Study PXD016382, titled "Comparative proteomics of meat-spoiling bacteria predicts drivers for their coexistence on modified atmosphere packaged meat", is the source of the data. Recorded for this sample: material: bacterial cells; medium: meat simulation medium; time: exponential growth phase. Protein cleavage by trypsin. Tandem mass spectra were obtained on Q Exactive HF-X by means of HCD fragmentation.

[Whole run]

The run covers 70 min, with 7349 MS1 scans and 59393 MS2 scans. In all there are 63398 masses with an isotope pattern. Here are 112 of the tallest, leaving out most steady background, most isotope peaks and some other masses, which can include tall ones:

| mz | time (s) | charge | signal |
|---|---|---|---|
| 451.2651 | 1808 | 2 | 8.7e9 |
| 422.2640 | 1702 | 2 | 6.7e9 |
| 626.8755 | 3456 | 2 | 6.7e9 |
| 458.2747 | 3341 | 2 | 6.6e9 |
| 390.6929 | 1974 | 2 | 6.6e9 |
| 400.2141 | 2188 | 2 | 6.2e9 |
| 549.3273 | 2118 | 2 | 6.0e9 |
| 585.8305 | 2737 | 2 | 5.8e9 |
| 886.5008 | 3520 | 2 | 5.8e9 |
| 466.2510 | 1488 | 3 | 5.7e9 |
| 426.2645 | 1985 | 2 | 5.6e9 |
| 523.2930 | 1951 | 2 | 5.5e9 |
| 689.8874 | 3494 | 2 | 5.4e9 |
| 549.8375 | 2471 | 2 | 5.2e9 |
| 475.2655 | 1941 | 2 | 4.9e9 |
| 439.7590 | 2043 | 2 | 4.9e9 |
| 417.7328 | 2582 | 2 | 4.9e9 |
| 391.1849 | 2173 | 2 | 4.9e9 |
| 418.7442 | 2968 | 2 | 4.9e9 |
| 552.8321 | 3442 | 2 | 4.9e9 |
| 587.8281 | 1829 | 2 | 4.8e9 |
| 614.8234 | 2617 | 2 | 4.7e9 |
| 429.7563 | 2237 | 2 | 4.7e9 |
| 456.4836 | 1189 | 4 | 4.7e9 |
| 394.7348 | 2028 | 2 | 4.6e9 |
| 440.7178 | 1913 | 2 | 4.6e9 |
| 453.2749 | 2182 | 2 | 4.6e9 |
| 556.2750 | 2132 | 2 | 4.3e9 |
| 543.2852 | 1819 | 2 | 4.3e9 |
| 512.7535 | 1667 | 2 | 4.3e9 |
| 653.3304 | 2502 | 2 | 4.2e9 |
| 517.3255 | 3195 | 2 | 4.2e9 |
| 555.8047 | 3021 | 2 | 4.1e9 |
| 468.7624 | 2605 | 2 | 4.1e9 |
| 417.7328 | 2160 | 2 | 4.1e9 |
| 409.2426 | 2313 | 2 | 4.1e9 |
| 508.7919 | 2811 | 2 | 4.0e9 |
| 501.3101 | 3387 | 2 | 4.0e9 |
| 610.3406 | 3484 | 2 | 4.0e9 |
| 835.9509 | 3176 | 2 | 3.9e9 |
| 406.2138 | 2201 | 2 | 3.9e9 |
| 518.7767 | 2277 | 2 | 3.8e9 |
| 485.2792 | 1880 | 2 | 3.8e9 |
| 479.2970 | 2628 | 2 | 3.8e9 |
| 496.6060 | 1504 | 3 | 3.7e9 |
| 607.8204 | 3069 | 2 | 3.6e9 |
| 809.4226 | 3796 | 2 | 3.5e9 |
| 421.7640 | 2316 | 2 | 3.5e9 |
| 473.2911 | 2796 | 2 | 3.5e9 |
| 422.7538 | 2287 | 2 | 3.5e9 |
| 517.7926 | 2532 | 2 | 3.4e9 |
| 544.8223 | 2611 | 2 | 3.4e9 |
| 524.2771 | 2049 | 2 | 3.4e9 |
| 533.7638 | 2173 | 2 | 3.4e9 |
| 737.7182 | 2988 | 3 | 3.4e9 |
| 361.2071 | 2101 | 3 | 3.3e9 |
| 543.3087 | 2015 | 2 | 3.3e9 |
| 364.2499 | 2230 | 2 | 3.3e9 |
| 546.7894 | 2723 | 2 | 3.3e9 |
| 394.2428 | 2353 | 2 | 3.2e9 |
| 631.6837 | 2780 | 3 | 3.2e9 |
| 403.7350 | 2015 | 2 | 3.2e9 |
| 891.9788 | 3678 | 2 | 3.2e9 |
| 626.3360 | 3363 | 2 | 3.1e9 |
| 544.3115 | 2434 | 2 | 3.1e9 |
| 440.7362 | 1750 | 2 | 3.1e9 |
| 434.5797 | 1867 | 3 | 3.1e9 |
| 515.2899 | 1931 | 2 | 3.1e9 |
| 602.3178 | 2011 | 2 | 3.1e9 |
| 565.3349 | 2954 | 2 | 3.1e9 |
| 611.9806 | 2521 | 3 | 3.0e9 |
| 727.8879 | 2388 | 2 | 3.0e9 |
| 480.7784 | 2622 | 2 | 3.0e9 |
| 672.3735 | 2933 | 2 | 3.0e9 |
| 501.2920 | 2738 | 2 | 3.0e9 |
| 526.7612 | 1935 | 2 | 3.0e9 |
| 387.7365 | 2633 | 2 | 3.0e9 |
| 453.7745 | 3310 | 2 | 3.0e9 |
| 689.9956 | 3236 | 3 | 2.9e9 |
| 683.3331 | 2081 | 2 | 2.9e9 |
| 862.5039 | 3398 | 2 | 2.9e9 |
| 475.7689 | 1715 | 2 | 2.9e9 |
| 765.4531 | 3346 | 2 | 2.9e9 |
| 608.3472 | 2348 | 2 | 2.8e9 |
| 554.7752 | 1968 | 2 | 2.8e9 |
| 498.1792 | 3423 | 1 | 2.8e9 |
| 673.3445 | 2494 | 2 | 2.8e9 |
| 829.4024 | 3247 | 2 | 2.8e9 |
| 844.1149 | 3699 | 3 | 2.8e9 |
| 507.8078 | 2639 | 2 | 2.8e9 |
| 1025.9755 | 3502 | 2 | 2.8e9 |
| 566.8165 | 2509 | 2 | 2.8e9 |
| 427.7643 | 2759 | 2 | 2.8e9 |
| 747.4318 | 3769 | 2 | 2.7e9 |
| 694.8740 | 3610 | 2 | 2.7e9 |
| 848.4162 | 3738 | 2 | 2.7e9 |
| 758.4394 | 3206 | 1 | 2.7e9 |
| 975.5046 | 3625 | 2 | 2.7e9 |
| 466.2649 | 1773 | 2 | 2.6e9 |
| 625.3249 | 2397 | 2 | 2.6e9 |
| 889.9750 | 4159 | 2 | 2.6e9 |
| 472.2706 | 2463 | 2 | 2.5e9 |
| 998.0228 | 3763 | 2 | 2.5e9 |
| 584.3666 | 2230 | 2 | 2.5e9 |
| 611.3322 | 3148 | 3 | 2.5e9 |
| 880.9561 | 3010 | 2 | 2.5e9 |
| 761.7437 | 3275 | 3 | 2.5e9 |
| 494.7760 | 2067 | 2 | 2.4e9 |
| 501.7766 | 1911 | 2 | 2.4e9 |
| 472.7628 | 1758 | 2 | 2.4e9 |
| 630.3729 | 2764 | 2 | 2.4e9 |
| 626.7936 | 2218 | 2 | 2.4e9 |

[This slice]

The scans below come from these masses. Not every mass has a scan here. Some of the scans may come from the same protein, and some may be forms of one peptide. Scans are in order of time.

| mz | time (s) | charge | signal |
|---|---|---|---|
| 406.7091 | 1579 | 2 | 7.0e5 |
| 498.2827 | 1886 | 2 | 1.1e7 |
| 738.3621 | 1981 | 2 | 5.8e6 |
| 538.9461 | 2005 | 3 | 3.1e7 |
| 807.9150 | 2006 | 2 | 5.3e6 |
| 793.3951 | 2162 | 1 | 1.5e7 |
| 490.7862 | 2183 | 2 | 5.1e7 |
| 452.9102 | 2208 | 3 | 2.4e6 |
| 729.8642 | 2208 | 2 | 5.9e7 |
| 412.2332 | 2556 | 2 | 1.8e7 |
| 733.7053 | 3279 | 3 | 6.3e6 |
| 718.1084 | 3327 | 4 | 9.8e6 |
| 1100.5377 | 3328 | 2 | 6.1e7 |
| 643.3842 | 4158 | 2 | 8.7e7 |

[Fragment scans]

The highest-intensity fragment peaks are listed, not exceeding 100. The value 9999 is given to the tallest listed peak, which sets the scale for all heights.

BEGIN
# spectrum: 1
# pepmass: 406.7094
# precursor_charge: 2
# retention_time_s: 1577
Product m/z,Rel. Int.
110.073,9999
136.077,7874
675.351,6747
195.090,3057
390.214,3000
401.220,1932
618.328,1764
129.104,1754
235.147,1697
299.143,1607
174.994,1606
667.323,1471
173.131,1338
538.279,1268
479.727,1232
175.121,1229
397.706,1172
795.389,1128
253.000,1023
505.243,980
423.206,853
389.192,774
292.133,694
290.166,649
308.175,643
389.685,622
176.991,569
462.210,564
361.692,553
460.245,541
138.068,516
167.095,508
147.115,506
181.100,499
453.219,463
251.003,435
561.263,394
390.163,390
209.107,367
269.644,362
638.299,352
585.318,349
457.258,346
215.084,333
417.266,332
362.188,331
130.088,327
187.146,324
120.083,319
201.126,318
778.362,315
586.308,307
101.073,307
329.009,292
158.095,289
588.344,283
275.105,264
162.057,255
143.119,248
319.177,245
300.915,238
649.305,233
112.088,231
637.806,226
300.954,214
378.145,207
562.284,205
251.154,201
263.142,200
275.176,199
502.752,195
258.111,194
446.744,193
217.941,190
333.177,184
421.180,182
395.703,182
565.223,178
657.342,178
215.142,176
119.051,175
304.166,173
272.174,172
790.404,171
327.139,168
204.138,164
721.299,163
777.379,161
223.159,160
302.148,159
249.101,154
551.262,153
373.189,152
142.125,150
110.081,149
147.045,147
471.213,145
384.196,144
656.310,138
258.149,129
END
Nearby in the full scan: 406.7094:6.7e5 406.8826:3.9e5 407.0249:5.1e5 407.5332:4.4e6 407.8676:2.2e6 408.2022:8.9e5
Ions assigned: none
Sequence: not identified

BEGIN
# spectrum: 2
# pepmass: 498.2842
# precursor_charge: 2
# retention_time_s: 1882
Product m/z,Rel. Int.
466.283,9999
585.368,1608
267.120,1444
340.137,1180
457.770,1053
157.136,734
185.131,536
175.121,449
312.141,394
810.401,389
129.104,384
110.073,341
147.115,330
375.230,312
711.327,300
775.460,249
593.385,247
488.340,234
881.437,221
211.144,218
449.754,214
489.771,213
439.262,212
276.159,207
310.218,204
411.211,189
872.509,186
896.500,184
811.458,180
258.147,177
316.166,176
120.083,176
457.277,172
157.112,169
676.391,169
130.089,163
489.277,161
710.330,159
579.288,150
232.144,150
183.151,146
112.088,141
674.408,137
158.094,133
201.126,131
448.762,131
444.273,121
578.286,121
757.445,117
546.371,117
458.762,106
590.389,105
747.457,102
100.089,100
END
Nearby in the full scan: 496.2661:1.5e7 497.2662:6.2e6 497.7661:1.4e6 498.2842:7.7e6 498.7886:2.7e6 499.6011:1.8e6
Ions assigned: y1 +R (175.121) | b6 (674.408) | y1-NH3 (158.094) | prec-H2O^2 (489.277) | prec-NH3^2 (489.771) | imm R-NH3 (112.088) | imm F (120.083)
Sequence: RVIFGTM[Oxidation]R [long shot, 25%] / something else [likely, 75%]
Protein: Ribonuclease J (rnj, A0A9Q3SU87), if the peptide is right

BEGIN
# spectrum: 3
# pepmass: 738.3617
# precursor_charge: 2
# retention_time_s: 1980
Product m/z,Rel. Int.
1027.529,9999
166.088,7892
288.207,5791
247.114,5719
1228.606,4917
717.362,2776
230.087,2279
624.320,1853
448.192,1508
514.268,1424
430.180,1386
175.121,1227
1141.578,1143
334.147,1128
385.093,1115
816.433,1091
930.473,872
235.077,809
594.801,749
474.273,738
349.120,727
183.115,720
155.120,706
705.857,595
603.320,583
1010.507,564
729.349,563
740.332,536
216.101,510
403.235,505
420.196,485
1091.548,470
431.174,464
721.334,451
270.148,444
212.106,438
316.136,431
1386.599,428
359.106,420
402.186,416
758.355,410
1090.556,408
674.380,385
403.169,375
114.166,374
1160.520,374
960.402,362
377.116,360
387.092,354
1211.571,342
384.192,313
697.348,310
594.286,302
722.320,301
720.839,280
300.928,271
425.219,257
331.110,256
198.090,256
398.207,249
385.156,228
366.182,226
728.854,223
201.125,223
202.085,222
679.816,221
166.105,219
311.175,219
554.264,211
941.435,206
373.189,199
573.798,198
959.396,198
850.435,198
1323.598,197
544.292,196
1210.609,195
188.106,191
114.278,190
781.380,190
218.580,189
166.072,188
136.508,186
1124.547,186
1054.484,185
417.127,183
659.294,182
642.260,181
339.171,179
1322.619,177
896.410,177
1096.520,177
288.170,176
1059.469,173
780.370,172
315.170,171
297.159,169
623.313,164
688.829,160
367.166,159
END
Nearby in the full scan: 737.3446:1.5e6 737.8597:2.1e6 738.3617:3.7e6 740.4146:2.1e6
Ions assigned: y1 +R (175.121) | y2 +I (288.207) | y3 +D (403.235) | y4 +A (474.273) | y5 +E (603.320) | y6 +N (717.362) | y7 +V (816.433) | y8 +N (930.473) | y9 +P (1027.529) | y9^2 (514.268) | y10 +N (1141.578) | y11 +S (1228.606) | b2 +VM[Oxidation] (247.114) | b3 +S (334.147) | b4 +N (448.192) | b6 +PN (659.294) | b7 +V (758.355) | y9-NH3 (1010.507) | y10-NH3 (1124.547) | y11-NH3 (1211.571) | y12-NH3^2 (679.816) | b2-CH4SO (183.115) | b3-CH4SO (270.148) | b3-H2O (316.136) | b4-CH4SO (384.192) | b4-H2O (430.180) | b6-NH3 (642.260) | b10-H2O (1054.484) | a4 (420.196) | prec-CH4SO^2 (705.857) | prec-H2O^2 (728.854) | prec-NH3^2 (729.349) | internal-SN (202.085) | internal-NP (212.106) | internal-M[Oxidation]S (235.077) | internal-PNV (311.175) | internal-M[Oxidation]SN-H2O (331.110) | internal-M[Oxidation]SN (349.120) | internal-NPNV (425.219) | internal-PNVNE (554.264)
Sequence: VM[Oxidation]SNPNVNEADIR isolated at M+1 [near certain, 99%]
Protein: Ribonuclease J (rnj, A0A9Q3SU87)

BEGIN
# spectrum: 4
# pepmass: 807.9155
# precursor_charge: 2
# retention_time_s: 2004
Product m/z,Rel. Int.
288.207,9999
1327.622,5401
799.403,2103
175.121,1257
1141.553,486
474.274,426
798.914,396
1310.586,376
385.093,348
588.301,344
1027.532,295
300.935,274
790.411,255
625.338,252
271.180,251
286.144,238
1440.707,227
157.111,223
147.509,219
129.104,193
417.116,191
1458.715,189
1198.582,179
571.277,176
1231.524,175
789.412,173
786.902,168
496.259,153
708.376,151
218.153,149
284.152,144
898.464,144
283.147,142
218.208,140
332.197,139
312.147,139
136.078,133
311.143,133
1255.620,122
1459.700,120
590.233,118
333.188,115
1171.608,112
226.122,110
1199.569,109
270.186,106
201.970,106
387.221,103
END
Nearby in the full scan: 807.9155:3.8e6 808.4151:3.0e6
Ions assigned: y1 +R (175.121) | y2 +I (288.207) | y4 +AD (474.274) | y9 (1027.532) | y13 (1458.715) | b3 +RVM (387.221) | b5 +SN (588.301) | b7 +PN (799.403) | b8 +V (898.464) | b10 +NE (1141.553) | b10^2 (571.277) | b12 +AD (1327.622) | b13 +I (1440.707) | y1-H2O (157.111) | y2-NH3 (271.180) | b12-NH3 (1310.586) | prec-H2O^2 (798.914)
Sequence: RVMSNPNVNEADIR [near certain, 99%]
Protein: Ribonuclease J (rnj, A0A9Q3SU87)

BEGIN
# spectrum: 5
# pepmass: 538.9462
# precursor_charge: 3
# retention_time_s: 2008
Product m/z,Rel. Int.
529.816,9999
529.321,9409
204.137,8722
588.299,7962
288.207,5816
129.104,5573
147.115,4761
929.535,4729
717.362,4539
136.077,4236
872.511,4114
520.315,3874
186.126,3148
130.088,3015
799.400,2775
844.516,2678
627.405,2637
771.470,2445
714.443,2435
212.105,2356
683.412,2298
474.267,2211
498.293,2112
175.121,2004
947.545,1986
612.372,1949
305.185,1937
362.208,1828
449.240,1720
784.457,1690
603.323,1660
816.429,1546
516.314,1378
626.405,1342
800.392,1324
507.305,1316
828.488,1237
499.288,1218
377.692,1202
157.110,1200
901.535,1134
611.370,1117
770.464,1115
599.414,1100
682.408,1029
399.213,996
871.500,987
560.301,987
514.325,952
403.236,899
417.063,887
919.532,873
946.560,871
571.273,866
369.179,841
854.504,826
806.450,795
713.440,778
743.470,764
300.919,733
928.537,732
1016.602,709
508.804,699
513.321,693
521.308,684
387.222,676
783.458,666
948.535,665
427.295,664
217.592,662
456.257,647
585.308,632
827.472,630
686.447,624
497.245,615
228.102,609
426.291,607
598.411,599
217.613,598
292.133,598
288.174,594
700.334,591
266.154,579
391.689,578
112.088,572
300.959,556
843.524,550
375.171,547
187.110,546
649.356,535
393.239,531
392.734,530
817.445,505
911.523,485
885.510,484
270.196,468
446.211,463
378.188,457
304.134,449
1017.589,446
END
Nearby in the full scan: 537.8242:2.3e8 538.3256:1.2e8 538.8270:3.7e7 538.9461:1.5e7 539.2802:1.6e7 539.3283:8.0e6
The same neutral mass as scan 4, at another charge and at about the same time. Recurring here: that scan's b3, b5, b7, y1, y2 and y4.
Ions assigned: y1 +R (175.121) | y2 +I (288.207) | y3 +D (403.236) | y4 +A (474.267) | y5 +E (603.323) | y6 +N (717.362) | y7 +V (816.429) | b3 +RVM (387.222) | b5 +SN (588.299) | b7 +PN (799.400) | y1-H2O (157.110) | y4-H2O (456.257) | y5-H2O (585.308) | y6-NH3 (700.334) | b7-NH3^2 (391.689) | a5 (560.301) | imm R-NH3 (112.088)
Sequence: RVMSNPNVNEADIR [near certain, 99%]
Protein: Ribonuclease J (rnj, A0A9Q3SU87)
Apparently also in the isolation window: RLGVSLSGTGK, charge 2, m/z 537.82; its peaks: y1 (147.115) | y2 (204.137) | b2 (270.196) | y3 (305.185) | y4 (362.208) | y5 (449.240) | b5 (513.321) | b6 (626.405) | y7 (649.356) | b7 (713.440) | b8 (770.464) | b10 (928.537)

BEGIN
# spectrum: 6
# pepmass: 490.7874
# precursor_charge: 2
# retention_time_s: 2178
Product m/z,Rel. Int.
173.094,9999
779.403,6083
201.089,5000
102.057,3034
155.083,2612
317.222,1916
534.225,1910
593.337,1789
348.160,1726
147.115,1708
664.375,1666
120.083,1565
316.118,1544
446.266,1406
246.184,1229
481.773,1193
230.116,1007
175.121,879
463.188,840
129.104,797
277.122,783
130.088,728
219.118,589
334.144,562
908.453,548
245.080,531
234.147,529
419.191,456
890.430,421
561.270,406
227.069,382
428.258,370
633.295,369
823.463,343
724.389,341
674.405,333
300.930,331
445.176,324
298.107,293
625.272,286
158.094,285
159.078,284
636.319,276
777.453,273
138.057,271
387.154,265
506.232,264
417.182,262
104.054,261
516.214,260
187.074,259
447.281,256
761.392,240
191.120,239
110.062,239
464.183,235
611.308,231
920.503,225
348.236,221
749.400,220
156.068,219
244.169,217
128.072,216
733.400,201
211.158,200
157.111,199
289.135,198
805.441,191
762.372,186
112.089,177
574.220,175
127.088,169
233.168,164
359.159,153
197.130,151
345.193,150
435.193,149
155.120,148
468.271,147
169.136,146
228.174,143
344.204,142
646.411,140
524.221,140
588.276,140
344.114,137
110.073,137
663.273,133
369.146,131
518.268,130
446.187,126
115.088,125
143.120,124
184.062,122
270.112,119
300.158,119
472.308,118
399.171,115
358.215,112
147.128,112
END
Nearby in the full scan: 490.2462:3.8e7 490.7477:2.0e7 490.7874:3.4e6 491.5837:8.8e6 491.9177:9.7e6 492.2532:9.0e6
Ions assigned: y1 +R (175.121) | y5 (611.308) | y6 +I (724.389) | y7 +V (823.463) | b6 (674.405) | b7 +M (805.441) | y1-H2O (157.111) | y1-NH3 (158.094) | y2-NH3 (289.135) | a6 (646.411) | a7 (777.453) | prec-NH3^2 (481.773) | imm M (104.054) | imm R-NH3 (112.089) | imm F (120.083)
Sequence: RVIFGTMR isolated at M+1 [likely, 75%] / something else [long shot, 25%]
Protein: Ribonuclease J (rnj, A0A9Q3SU87), if the peptide is right

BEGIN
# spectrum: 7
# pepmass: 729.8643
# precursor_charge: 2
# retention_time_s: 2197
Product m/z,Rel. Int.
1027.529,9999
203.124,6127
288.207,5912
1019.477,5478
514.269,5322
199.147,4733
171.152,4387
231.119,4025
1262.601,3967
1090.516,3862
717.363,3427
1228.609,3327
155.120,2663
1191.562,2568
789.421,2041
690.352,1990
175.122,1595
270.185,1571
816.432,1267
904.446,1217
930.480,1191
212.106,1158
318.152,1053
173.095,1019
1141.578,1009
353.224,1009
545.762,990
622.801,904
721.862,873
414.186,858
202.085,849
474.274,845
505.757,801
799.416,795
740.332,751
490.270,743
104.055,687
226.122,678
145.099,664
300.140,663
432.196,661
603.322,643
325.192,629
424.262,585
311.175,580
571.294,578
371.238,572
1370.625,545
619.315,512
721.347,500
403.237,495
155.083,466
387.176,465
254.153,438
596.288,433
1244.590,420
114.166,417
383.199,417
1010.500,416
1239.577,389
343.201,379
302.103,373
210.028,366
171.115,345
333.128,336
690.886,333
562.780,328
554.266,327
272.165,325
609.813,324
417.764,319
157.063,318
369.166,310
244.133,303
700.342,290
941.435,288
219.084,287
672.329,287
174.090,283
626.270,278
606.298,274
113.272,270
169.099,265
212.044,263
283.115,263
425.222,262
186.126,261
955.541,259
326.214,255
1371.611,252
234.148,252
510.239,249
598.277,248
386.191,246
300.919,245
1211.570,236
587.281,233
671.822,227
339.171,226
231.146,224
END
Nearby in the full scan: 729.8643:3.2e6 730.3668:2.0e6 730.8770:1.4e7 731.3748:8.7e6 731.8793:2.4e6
Compared with scan 4, this peptide measures about 156.10 Da lighter. Shared peaks include that scan's y1, y2, y4 and y9. Moved by the same mass: scan 4's b3 to 231.119 (b2 here), b5 to 432.196 (b4 here).
Ions assigned: y1 +R (175.122) | y2 +I (288.207) | y3 +D (403.237) | y4 +A (474.274) | y5 +E (603.322) | y6 +N (717.363) | y7 +V (816.432) | y8 +N (930.480) | y9 +P (1027.529) | y9^2 (514.269) | y10 +N (1141.578) | y10^2 (571.294) | y11 +S (1228.609) | b2 +VM (231.119) | b3 +S (318.152) | b4 +N (432.196) | y6-NH3 (700.342) | y9-NH3 (1010.500) | y9-NH3^2 (505.757) | y10-NH3^2 (562.780) | y11-NH3^2 (606.298) | y12-NH3^2 (671.822) | b3-H2O (300.140) | b4-H2O (414.186) | b6-NH3 (626.270) | a2 (203.124) | prec-NH3^2 (721.347) | internal-SN-CO (174.090) | internal-SN (202.085) | internal-NP (212.106) | internal-MS (219.084) | internal-PNV (311.175) | internal-MSN (333.128) | internal-NPNV (425.222) | internal-PNVNE (554.266) | imm M (104.055) | y12-NH3^2 M+1 (672.329)
Sequence: VMSNPNVNEADIR [near certain, 99%]
Protein: Ribonuclease J (rnj, A0A9Q3SU87)

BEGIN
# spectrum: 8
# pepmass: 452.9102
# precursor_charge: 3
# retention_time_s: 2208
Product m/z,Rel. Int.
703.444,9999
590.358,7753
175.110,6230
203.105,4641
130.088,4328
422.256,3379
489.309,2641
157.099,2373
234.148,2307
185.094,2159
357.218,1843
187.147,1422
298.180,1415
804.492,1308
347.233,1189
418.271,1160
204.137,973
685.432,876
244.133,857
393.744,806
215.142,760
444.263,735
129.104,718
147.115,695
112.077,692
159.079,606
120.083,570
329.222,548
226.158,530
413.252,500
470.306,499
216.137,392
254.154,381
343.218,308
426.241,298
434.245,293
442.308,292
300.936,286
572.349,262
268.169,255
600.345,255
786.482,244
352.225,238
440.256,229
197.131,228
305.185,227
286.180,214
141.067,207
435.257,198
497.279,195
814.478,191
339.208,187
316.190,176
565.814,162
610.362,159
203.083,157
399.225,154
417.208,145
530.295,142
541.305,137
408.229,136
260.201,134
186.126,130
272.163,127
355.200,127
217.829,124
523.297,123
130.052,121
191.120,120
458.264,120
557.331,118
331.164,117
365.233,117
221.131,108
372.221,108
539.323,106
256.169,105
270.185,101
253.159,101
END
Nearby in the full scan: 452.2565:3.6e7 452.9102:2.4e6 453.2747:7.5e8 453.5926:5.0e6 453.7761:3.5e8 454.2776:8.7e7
Ions assigned: none
Sequence: none found

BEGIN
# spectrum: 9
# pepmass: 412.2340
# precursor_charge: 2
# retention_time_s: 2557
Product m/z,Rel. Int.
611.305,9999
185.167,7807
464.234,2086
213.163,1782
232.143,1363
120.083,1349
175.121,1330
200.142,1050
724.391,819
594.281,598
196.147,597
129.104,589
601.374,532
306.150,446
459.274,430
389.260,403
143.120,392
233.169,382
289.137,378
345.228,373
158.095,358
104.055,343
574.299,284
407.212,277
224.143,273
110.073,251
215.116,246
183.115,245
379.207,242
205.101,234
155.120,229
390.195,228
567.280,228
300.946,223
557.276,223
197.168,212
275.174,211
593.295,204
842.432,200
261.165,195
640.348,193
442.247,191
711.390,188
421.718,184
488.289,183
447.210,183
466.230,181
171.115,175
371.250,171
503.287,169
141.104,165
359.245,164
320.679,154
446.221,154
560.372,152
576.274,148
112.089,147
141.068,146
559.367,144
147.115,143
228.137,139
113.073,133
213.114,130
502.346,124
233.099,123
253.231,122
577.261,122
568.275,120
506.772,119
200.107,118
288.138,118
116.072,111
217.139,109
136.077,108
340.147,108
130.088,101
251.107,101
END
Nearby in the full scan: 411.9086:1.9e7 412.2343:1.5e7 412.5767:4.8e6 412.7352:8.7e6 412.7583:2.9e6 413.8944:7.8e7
Ions assigned: y1 +R (175.121) | y3 +TM (407.212) | y4 +G (464.234) | y5 +F (611.305) | y6 +I (724.391) | b2 +VI (213.163) | y1-NH3 (158.095) | y2-NH3 (289.137) | y4-H2O (446.221) | y4-NH3 (447.210) | y5-H2O (593.295) | y5-NH3 (594.281) | a2 (185.167) | internal-FG (205.101) | internal-TM (233.099) | internal-IF-CO (233.169) | internal-IF (261.165) | internal-FGT-H2O (288.138) | internal-FGT (306.150) | imm M (104.055) | imm R-NH3 (112.089) | imm F (120.083)
Sequence: VIFGTMR [very likely, 95%]
Protein: Ribonuclease J (rnj, A0A9Q3SU87)
Apparently also in the isolation window: KFILGTDNIGR, charge 3, m/z 411.91; its peaks: y2 (232.143) | y3 (345.228) | b3 (389.260) | y4 (459.274) | b4 (502.346) | b5 (559.367) | y5 (574.299)

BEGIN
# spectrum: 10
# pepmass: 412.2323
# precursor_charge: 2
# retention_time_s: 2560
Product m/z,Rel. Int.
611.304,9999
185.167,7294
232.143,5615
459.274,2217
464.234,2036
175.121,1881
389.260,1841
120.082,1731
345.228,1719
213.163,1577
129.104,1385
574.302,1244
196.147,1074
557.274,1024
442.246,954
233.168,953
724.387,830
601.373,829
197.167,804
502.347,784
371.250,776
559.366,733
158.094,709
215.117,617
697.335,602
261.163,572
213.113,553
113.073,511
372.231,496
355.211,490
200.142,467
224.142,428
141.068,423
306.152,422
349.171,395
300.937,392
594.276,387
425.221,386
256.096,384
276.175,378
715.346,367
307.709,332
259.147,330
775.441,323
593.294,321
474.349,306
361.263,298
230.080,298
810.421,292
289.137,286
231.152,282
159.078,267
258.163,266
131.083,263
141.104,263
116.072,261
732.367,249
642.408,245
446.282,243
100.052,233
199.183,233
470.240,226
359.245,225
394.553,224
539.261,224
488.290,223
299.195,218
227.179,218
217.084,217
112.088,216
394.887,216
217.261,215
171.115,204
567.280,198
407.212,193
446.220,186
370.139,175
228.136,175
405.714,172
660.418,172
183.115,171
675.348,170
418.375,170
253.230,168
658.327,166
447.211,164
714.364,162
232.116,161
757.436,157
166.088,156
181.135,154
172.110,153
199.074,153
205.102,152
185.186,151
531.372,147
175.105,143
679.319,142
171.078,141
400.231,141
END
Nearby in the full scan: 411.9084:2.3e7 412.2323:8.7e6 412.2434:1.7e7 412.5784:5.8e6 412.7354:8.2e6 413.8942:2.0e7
The same precursor as scan 9 and at about the same time. Shared peaks include that scan's b2, y1, y3, y4, y5 and y6.
Ions assigned: y1 +R (175.121) | y3 +TM (407.212) | y4 +G (464.234) | y5 +F (611.304) | y5^2 (306.152) | y6 +I (724.387) | b2 +VI (213.163) | y1-NH3 (158.094) | y2-NH3 (289.137) | y4-H2O (446.220) | y4-NH3 (447.211) | y5-H2O (593.294) | y5-NH3 (594.276) | a2 (185.167) | internal-GT-CO (131.083) | internal-GT-H2O (141.068) | internal-GT (159.078) | internal-IF-CO (233.168) | internal-IF (261.163) | imm R-NH3 (112.088) | imm F (120.082)
Sequence: VIFGTMR [near certain, 99%]
Protein: Ribonuclease J (rnj, A0A9Q3SU87)
Apparently also in the isolation window: KFILGTDNIGR, charge 3, m/z 411.91; its peaks: y2 (232.143) | b2 (276.175) | y3 (345.228) | b3 (389.260) | y4 (459.274) | b4 (502.347) | b5 (559.366) | y5 (574.302) | b6 (660.418) | y6 (675.348) | b7 (775.441)

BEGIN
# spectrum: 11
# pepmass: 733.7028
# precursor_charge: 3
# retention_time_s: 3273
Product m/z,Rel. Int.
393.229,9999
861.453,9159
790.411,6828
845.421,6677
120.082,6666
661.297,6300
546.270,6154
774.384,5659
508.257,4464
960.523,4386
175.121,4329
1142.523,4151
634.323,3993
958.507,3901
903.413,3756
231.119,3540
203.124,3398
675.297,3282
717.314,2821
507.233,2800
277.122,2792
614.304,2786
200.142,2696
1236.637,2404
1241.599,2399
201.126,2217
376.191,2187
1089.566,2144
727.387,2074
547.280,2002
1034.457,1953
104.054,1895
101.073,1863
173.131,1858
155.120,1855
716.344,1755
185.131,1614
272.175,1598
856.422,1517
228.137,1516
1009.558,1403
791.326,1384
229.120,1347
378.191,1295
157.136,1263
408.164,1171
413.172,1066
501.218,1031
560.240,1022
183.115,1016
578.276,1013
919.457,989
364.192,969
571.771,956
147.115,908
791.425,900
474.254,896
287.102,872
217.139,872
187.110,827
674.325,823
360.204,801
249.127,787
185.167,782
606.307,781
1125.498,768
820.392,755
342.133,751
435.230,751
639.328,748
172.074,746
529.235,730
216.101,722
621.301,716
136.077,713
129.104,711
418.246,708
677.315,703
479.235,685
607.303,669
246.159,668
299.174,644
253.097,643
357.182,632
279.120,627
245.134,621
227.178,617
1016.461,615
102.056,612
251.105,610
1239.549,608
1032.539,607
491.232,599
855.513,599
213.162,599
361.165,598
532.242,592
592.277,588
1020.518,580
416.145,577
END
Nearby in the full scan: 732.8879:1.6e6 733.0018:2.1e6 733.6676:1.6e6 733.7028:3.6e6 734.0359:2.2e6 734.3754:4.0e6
Ions assigned: y1 +R (175.121) | y2 +A (246.159) | y3 +N (360.204) | y5 +GE (546.270) | y6 +D (661.297) | y7 +L (774.384) | y8 +A (845.421) | y9 +L (958.507) | b2 +DH (253.097) | b4 +TF (501.218) | b5 +I (614.304) | b6 +L (727.387) | b6^2 (364.192) | b7 +E (856.422) | b10 +NGD (1142.523) | b10^2 (571.771) | b11 +V (1241.599) | b11^2 (621.301) | y12-H2O^2 (606.307) | b10-NH3 (1125.498) | internal-NGD (287.102) | internal-LEN (357.182) | internal-ENGD (416.145) | imm E (102.056) | imm F (120.082)
Sequence: DHTFILENGDVLALDGENAR [near certain, 99%]
Protein: Ribonuclease J (rnj, A0A9Q3SU87)
Apparently also in the isolation window: VMFEVAGVSEATAR, charge 2, m/z 733.88; its peaks: b2 (231.119) | b3 (378.191) | y4 (418.246) | b4 (507.233) | y6 (634.323) | y8 (790.411) | y9 (861.453) | y10 (960.523) | y11 (1089.566) | y12 (1236.637)

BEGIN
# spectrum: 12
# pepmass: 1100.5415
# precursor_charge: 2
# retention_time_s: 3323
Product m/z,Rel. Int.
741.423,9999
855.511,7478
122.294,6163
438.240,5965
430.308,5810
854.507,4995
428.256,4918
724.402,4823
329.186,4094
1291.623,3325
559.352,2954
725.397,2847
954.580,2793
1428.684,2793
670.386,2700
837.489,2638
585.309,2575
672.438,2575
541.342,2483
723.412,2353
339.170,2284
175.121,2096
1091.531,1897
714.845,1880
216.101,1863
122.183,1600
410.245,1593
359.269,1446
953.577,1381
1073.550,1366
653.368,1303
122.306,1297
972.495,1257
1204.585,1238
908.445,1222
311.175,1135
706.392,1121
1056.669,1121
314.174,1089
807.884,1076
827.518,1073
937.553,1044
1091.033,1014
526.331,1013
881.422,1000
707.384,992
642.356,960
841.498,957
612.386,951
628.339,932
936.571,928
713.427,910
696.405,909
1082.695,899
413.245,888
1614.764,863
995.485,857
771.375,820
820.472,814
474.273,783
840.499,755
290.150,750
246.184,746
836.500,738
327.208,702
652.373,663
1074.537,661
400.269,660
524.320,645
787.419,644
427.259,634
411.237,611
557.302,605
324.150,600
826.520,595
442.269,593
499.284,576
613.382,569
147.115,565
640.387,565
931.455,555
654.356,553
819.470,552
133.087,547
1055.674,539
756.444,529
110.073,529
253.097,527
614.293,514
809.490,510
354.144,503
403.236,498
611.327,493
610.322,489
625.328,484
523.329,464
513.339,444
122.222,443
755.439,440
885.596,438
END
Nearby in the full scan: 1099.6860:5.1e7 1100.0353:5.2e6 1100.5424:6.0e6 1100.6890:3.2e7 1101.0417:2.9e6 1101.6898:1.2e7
Ions assigned: none
Sequence: unassigned

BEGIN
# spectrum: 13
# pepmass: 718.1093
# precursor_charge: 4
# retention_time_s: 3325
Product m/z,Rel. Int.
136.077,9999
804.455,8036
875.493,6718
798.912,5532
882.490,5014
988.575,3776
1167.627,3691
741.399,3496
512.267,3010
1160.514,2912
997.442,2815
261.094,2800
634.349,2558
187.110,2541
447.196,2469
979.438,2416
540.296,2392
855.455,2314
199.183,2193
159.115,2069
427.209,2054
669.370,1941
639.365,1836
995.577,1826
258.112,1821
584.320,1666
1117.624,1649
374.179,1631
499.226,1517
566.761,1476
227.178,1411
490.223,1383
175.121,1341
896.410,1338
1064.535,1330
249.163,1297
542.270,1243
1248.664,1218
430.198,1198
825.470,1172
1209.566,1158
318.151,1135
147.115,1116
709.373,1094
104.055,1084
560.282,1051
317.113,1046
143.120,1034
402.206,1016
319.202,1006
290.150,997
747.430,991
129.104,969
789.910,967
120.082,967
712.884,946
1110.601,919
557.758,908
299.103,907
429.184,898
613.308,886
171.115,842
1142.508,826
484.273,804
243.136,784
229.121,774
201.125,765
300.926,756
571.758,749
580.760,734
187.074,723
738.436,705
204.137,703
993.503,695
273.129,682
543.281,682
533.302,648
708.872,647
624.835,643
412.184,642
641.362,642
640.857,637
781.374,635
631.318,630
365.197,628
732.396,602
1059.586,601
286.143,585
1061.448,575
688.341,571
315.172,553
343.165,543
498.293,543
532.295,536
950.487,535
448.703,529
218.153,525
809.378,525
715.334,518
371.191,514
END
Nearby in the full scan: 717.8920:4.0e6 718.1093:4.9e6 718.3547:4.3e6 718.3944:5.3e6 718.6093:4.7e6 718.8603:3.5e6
Ions assigned: y1 +R (175.121) | y2 +D (290.150) | y3 +H (427.209) | y4 +L (540.296) | y5 +V (639.365) | y6 +V (738.436) | y7 +S (825.470) | y8 +G (882.490) | y9 +I (995.577) | y9^2 (498.293) | y10 +D (1110.601) | y11 +G (1167.627) | y11^2 (584.320) | y12^2 +I (640.857) | y13^2 +G (669.370) | y14^2 +S (712.884) | y15^2 +G (741.399) | y16^2 +D (798.912) | y17^2 +I (855.455) | b2 +VA (171.115) | b4 +GH (365.197) | b5 +F (512.267) | b8 +PGD (781.374) | b9 +D (896.410) | b9^2 (448.703) | b10 +T (997.442) | b10^2 (499.226) | b11 +Y (1160.514) | b11^2 (580.760) | y15-H2O^2 (732.396) | y16-H2O^2 (789.910) | b10-H2O (979.438) | b10-H2O^2 (490.223) | b11-H2O (1142.508) | b11-H2O^2 (571.758) | a2 (143.120) | a5 (484.273) | internal-ID-CO (201.125) | internal-ID (229.121) | internal-IDG (286.143) | internal-GSGI (315.172) | internal-DGSG (317.113) | internal-GIGD (343.165) | imm F (120.082) | imm Y (136.077) | y12^2 M+1 (641.362)
Sequence: VAGHFPGDDTYIDGSGIGDIGSVVLHDR [near certain, 99%]
Protein: Ribonuclease J (rnj, A0A9Q3SU87)
Apparently also in the isolation window: SVMELAGITDVTAK, charge 2, m/z 717.89; its peaks: y1 (147.115) | b2 (187.110) | y2 (218.153) | b3 (318.151) | y3 (319.202) | b4 (447.196) | y5 (533.302) | b5 (560.282) | b6 (631.318) | y6 (634.349) | b7 (688.341) | y7 (747.430) | y8 (804.455) | y9 (875.493) | y10 (988.575) | y11 (1117.624) | y12 (1248.664)

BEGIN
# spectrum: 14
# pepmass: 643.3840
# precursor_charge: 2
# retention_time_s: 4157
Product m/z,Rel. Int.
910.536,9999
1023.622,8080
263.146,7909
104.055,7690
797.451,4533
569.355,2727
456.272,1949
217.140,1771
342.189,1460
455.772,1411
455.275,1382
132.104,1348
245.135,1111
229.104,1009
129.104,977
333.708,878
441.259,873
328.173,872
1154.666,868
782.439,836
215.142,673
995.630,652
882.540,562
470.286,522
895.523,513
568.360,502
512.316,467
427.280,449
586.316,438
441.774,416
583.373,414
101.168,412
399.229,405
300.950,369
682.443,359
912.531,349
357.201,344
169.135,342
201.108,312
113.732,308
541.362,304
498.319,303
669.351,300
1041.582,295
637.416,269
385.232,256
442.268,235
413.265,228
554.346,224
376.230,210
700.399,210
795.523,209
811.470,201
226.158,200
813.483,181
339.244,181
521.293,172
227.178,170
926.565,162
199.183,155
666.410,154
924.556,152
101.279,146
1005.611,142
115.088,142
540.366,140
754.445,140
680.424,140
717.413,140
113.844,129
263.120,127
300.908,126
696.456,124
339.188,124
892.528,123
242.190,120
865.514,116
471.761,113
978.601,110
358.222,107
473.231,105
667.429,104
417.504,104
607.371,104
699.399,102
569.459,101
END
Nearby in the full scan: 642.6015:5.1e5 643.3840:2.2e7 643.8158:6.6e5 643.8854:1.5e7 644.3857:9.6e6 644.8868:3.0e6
Ions assigned: y1 +I (132.104) | y2 +M (263.146) | y3 +I (376.230) | y6 +PML (717.413) | b2 +KP (226.158) | b3 +M (357.201) | b4 +V (456.272) | b5 +L (569.355) | b6 +P (666.410) | b6^2 (333.708) | b7 +M (797.451) | b7^2 (399.229) | b8 +L (910.536) | b8^2 (455.772) | b9 +I (1023.622) | b9^2 (512.316) | b10 +M (1154.666) | y2-H2O (245.135) | y3-H2O (358.222) | b3-H2O (339.188) | b8-H2O (892.528) | b9-H2O (1005.611) | a5 (541.362) | a8 (882.540) | a9 (995.630) | internal-LI-CO (199.183) | internal-PM-CO (201.108) | internal-LI (227.178) | internal-PM (229.104) | internal-PMV (328.173) | internal-LPM (342.189) | internal-PMVL (441.259) | internal-LPML (455.275) | internal-PMLIM (586.316) | internal-PMVLPM (669.351) | imm M (104.055)
Sequence: KPMVLPMLIMI [near certain, 99%]
Protein: Ribonuclease J (rnj, A0A9Q3SU87)

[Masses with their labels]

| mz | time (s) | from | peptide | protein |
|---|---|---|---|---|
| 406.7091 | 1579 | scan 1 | unlabelled | - |
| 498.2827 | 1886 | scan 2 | RVIFGTM[Oxidation]R (only a guess) | rnj, if the peptide is right |
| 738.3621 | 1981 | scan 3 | VM[Oxidation]SNPNVNEADIR isolated at M+1 | rnj |
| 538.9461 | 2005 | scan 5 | RVMSNPNVNEADIR | rnj |
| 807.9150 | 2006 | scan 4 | RVMSNPNVNEADIR | rnj |
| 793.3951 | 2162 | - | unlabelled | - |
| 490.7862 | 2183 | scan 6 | RVIFGTMR isolated at M+1 (uncertain) | rnj, if the peptide is right |
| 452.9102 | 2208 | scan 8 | unlabelled | - |
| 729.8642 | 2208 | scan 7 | VMSNPNVNEADIR | rnj |
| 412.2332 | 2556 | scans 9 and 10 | VIFGTMR | rnj |
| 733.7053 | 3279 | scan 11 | DHTFILENGDVLALDGENAR | rnj |
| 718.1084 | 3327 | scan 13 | VAGHFPGDDTYIDGSGIGDIGSVVLHDR | rnj |
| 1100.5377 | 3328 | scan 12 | unlabelled | - |
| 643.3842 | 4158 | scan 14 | KPMVLPMLIMI | rnj |

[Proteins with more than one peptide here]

- Scans 3, 4, 5, 7, 9, 10, 11, 13 and 14: 6 peptides of Ribonuclease J (rnj, A0A9Q3SU87). These scans cover residues 416-463, 512-532 and 550-560 of its 560 residues. Scans 2 and 6 may belong here too.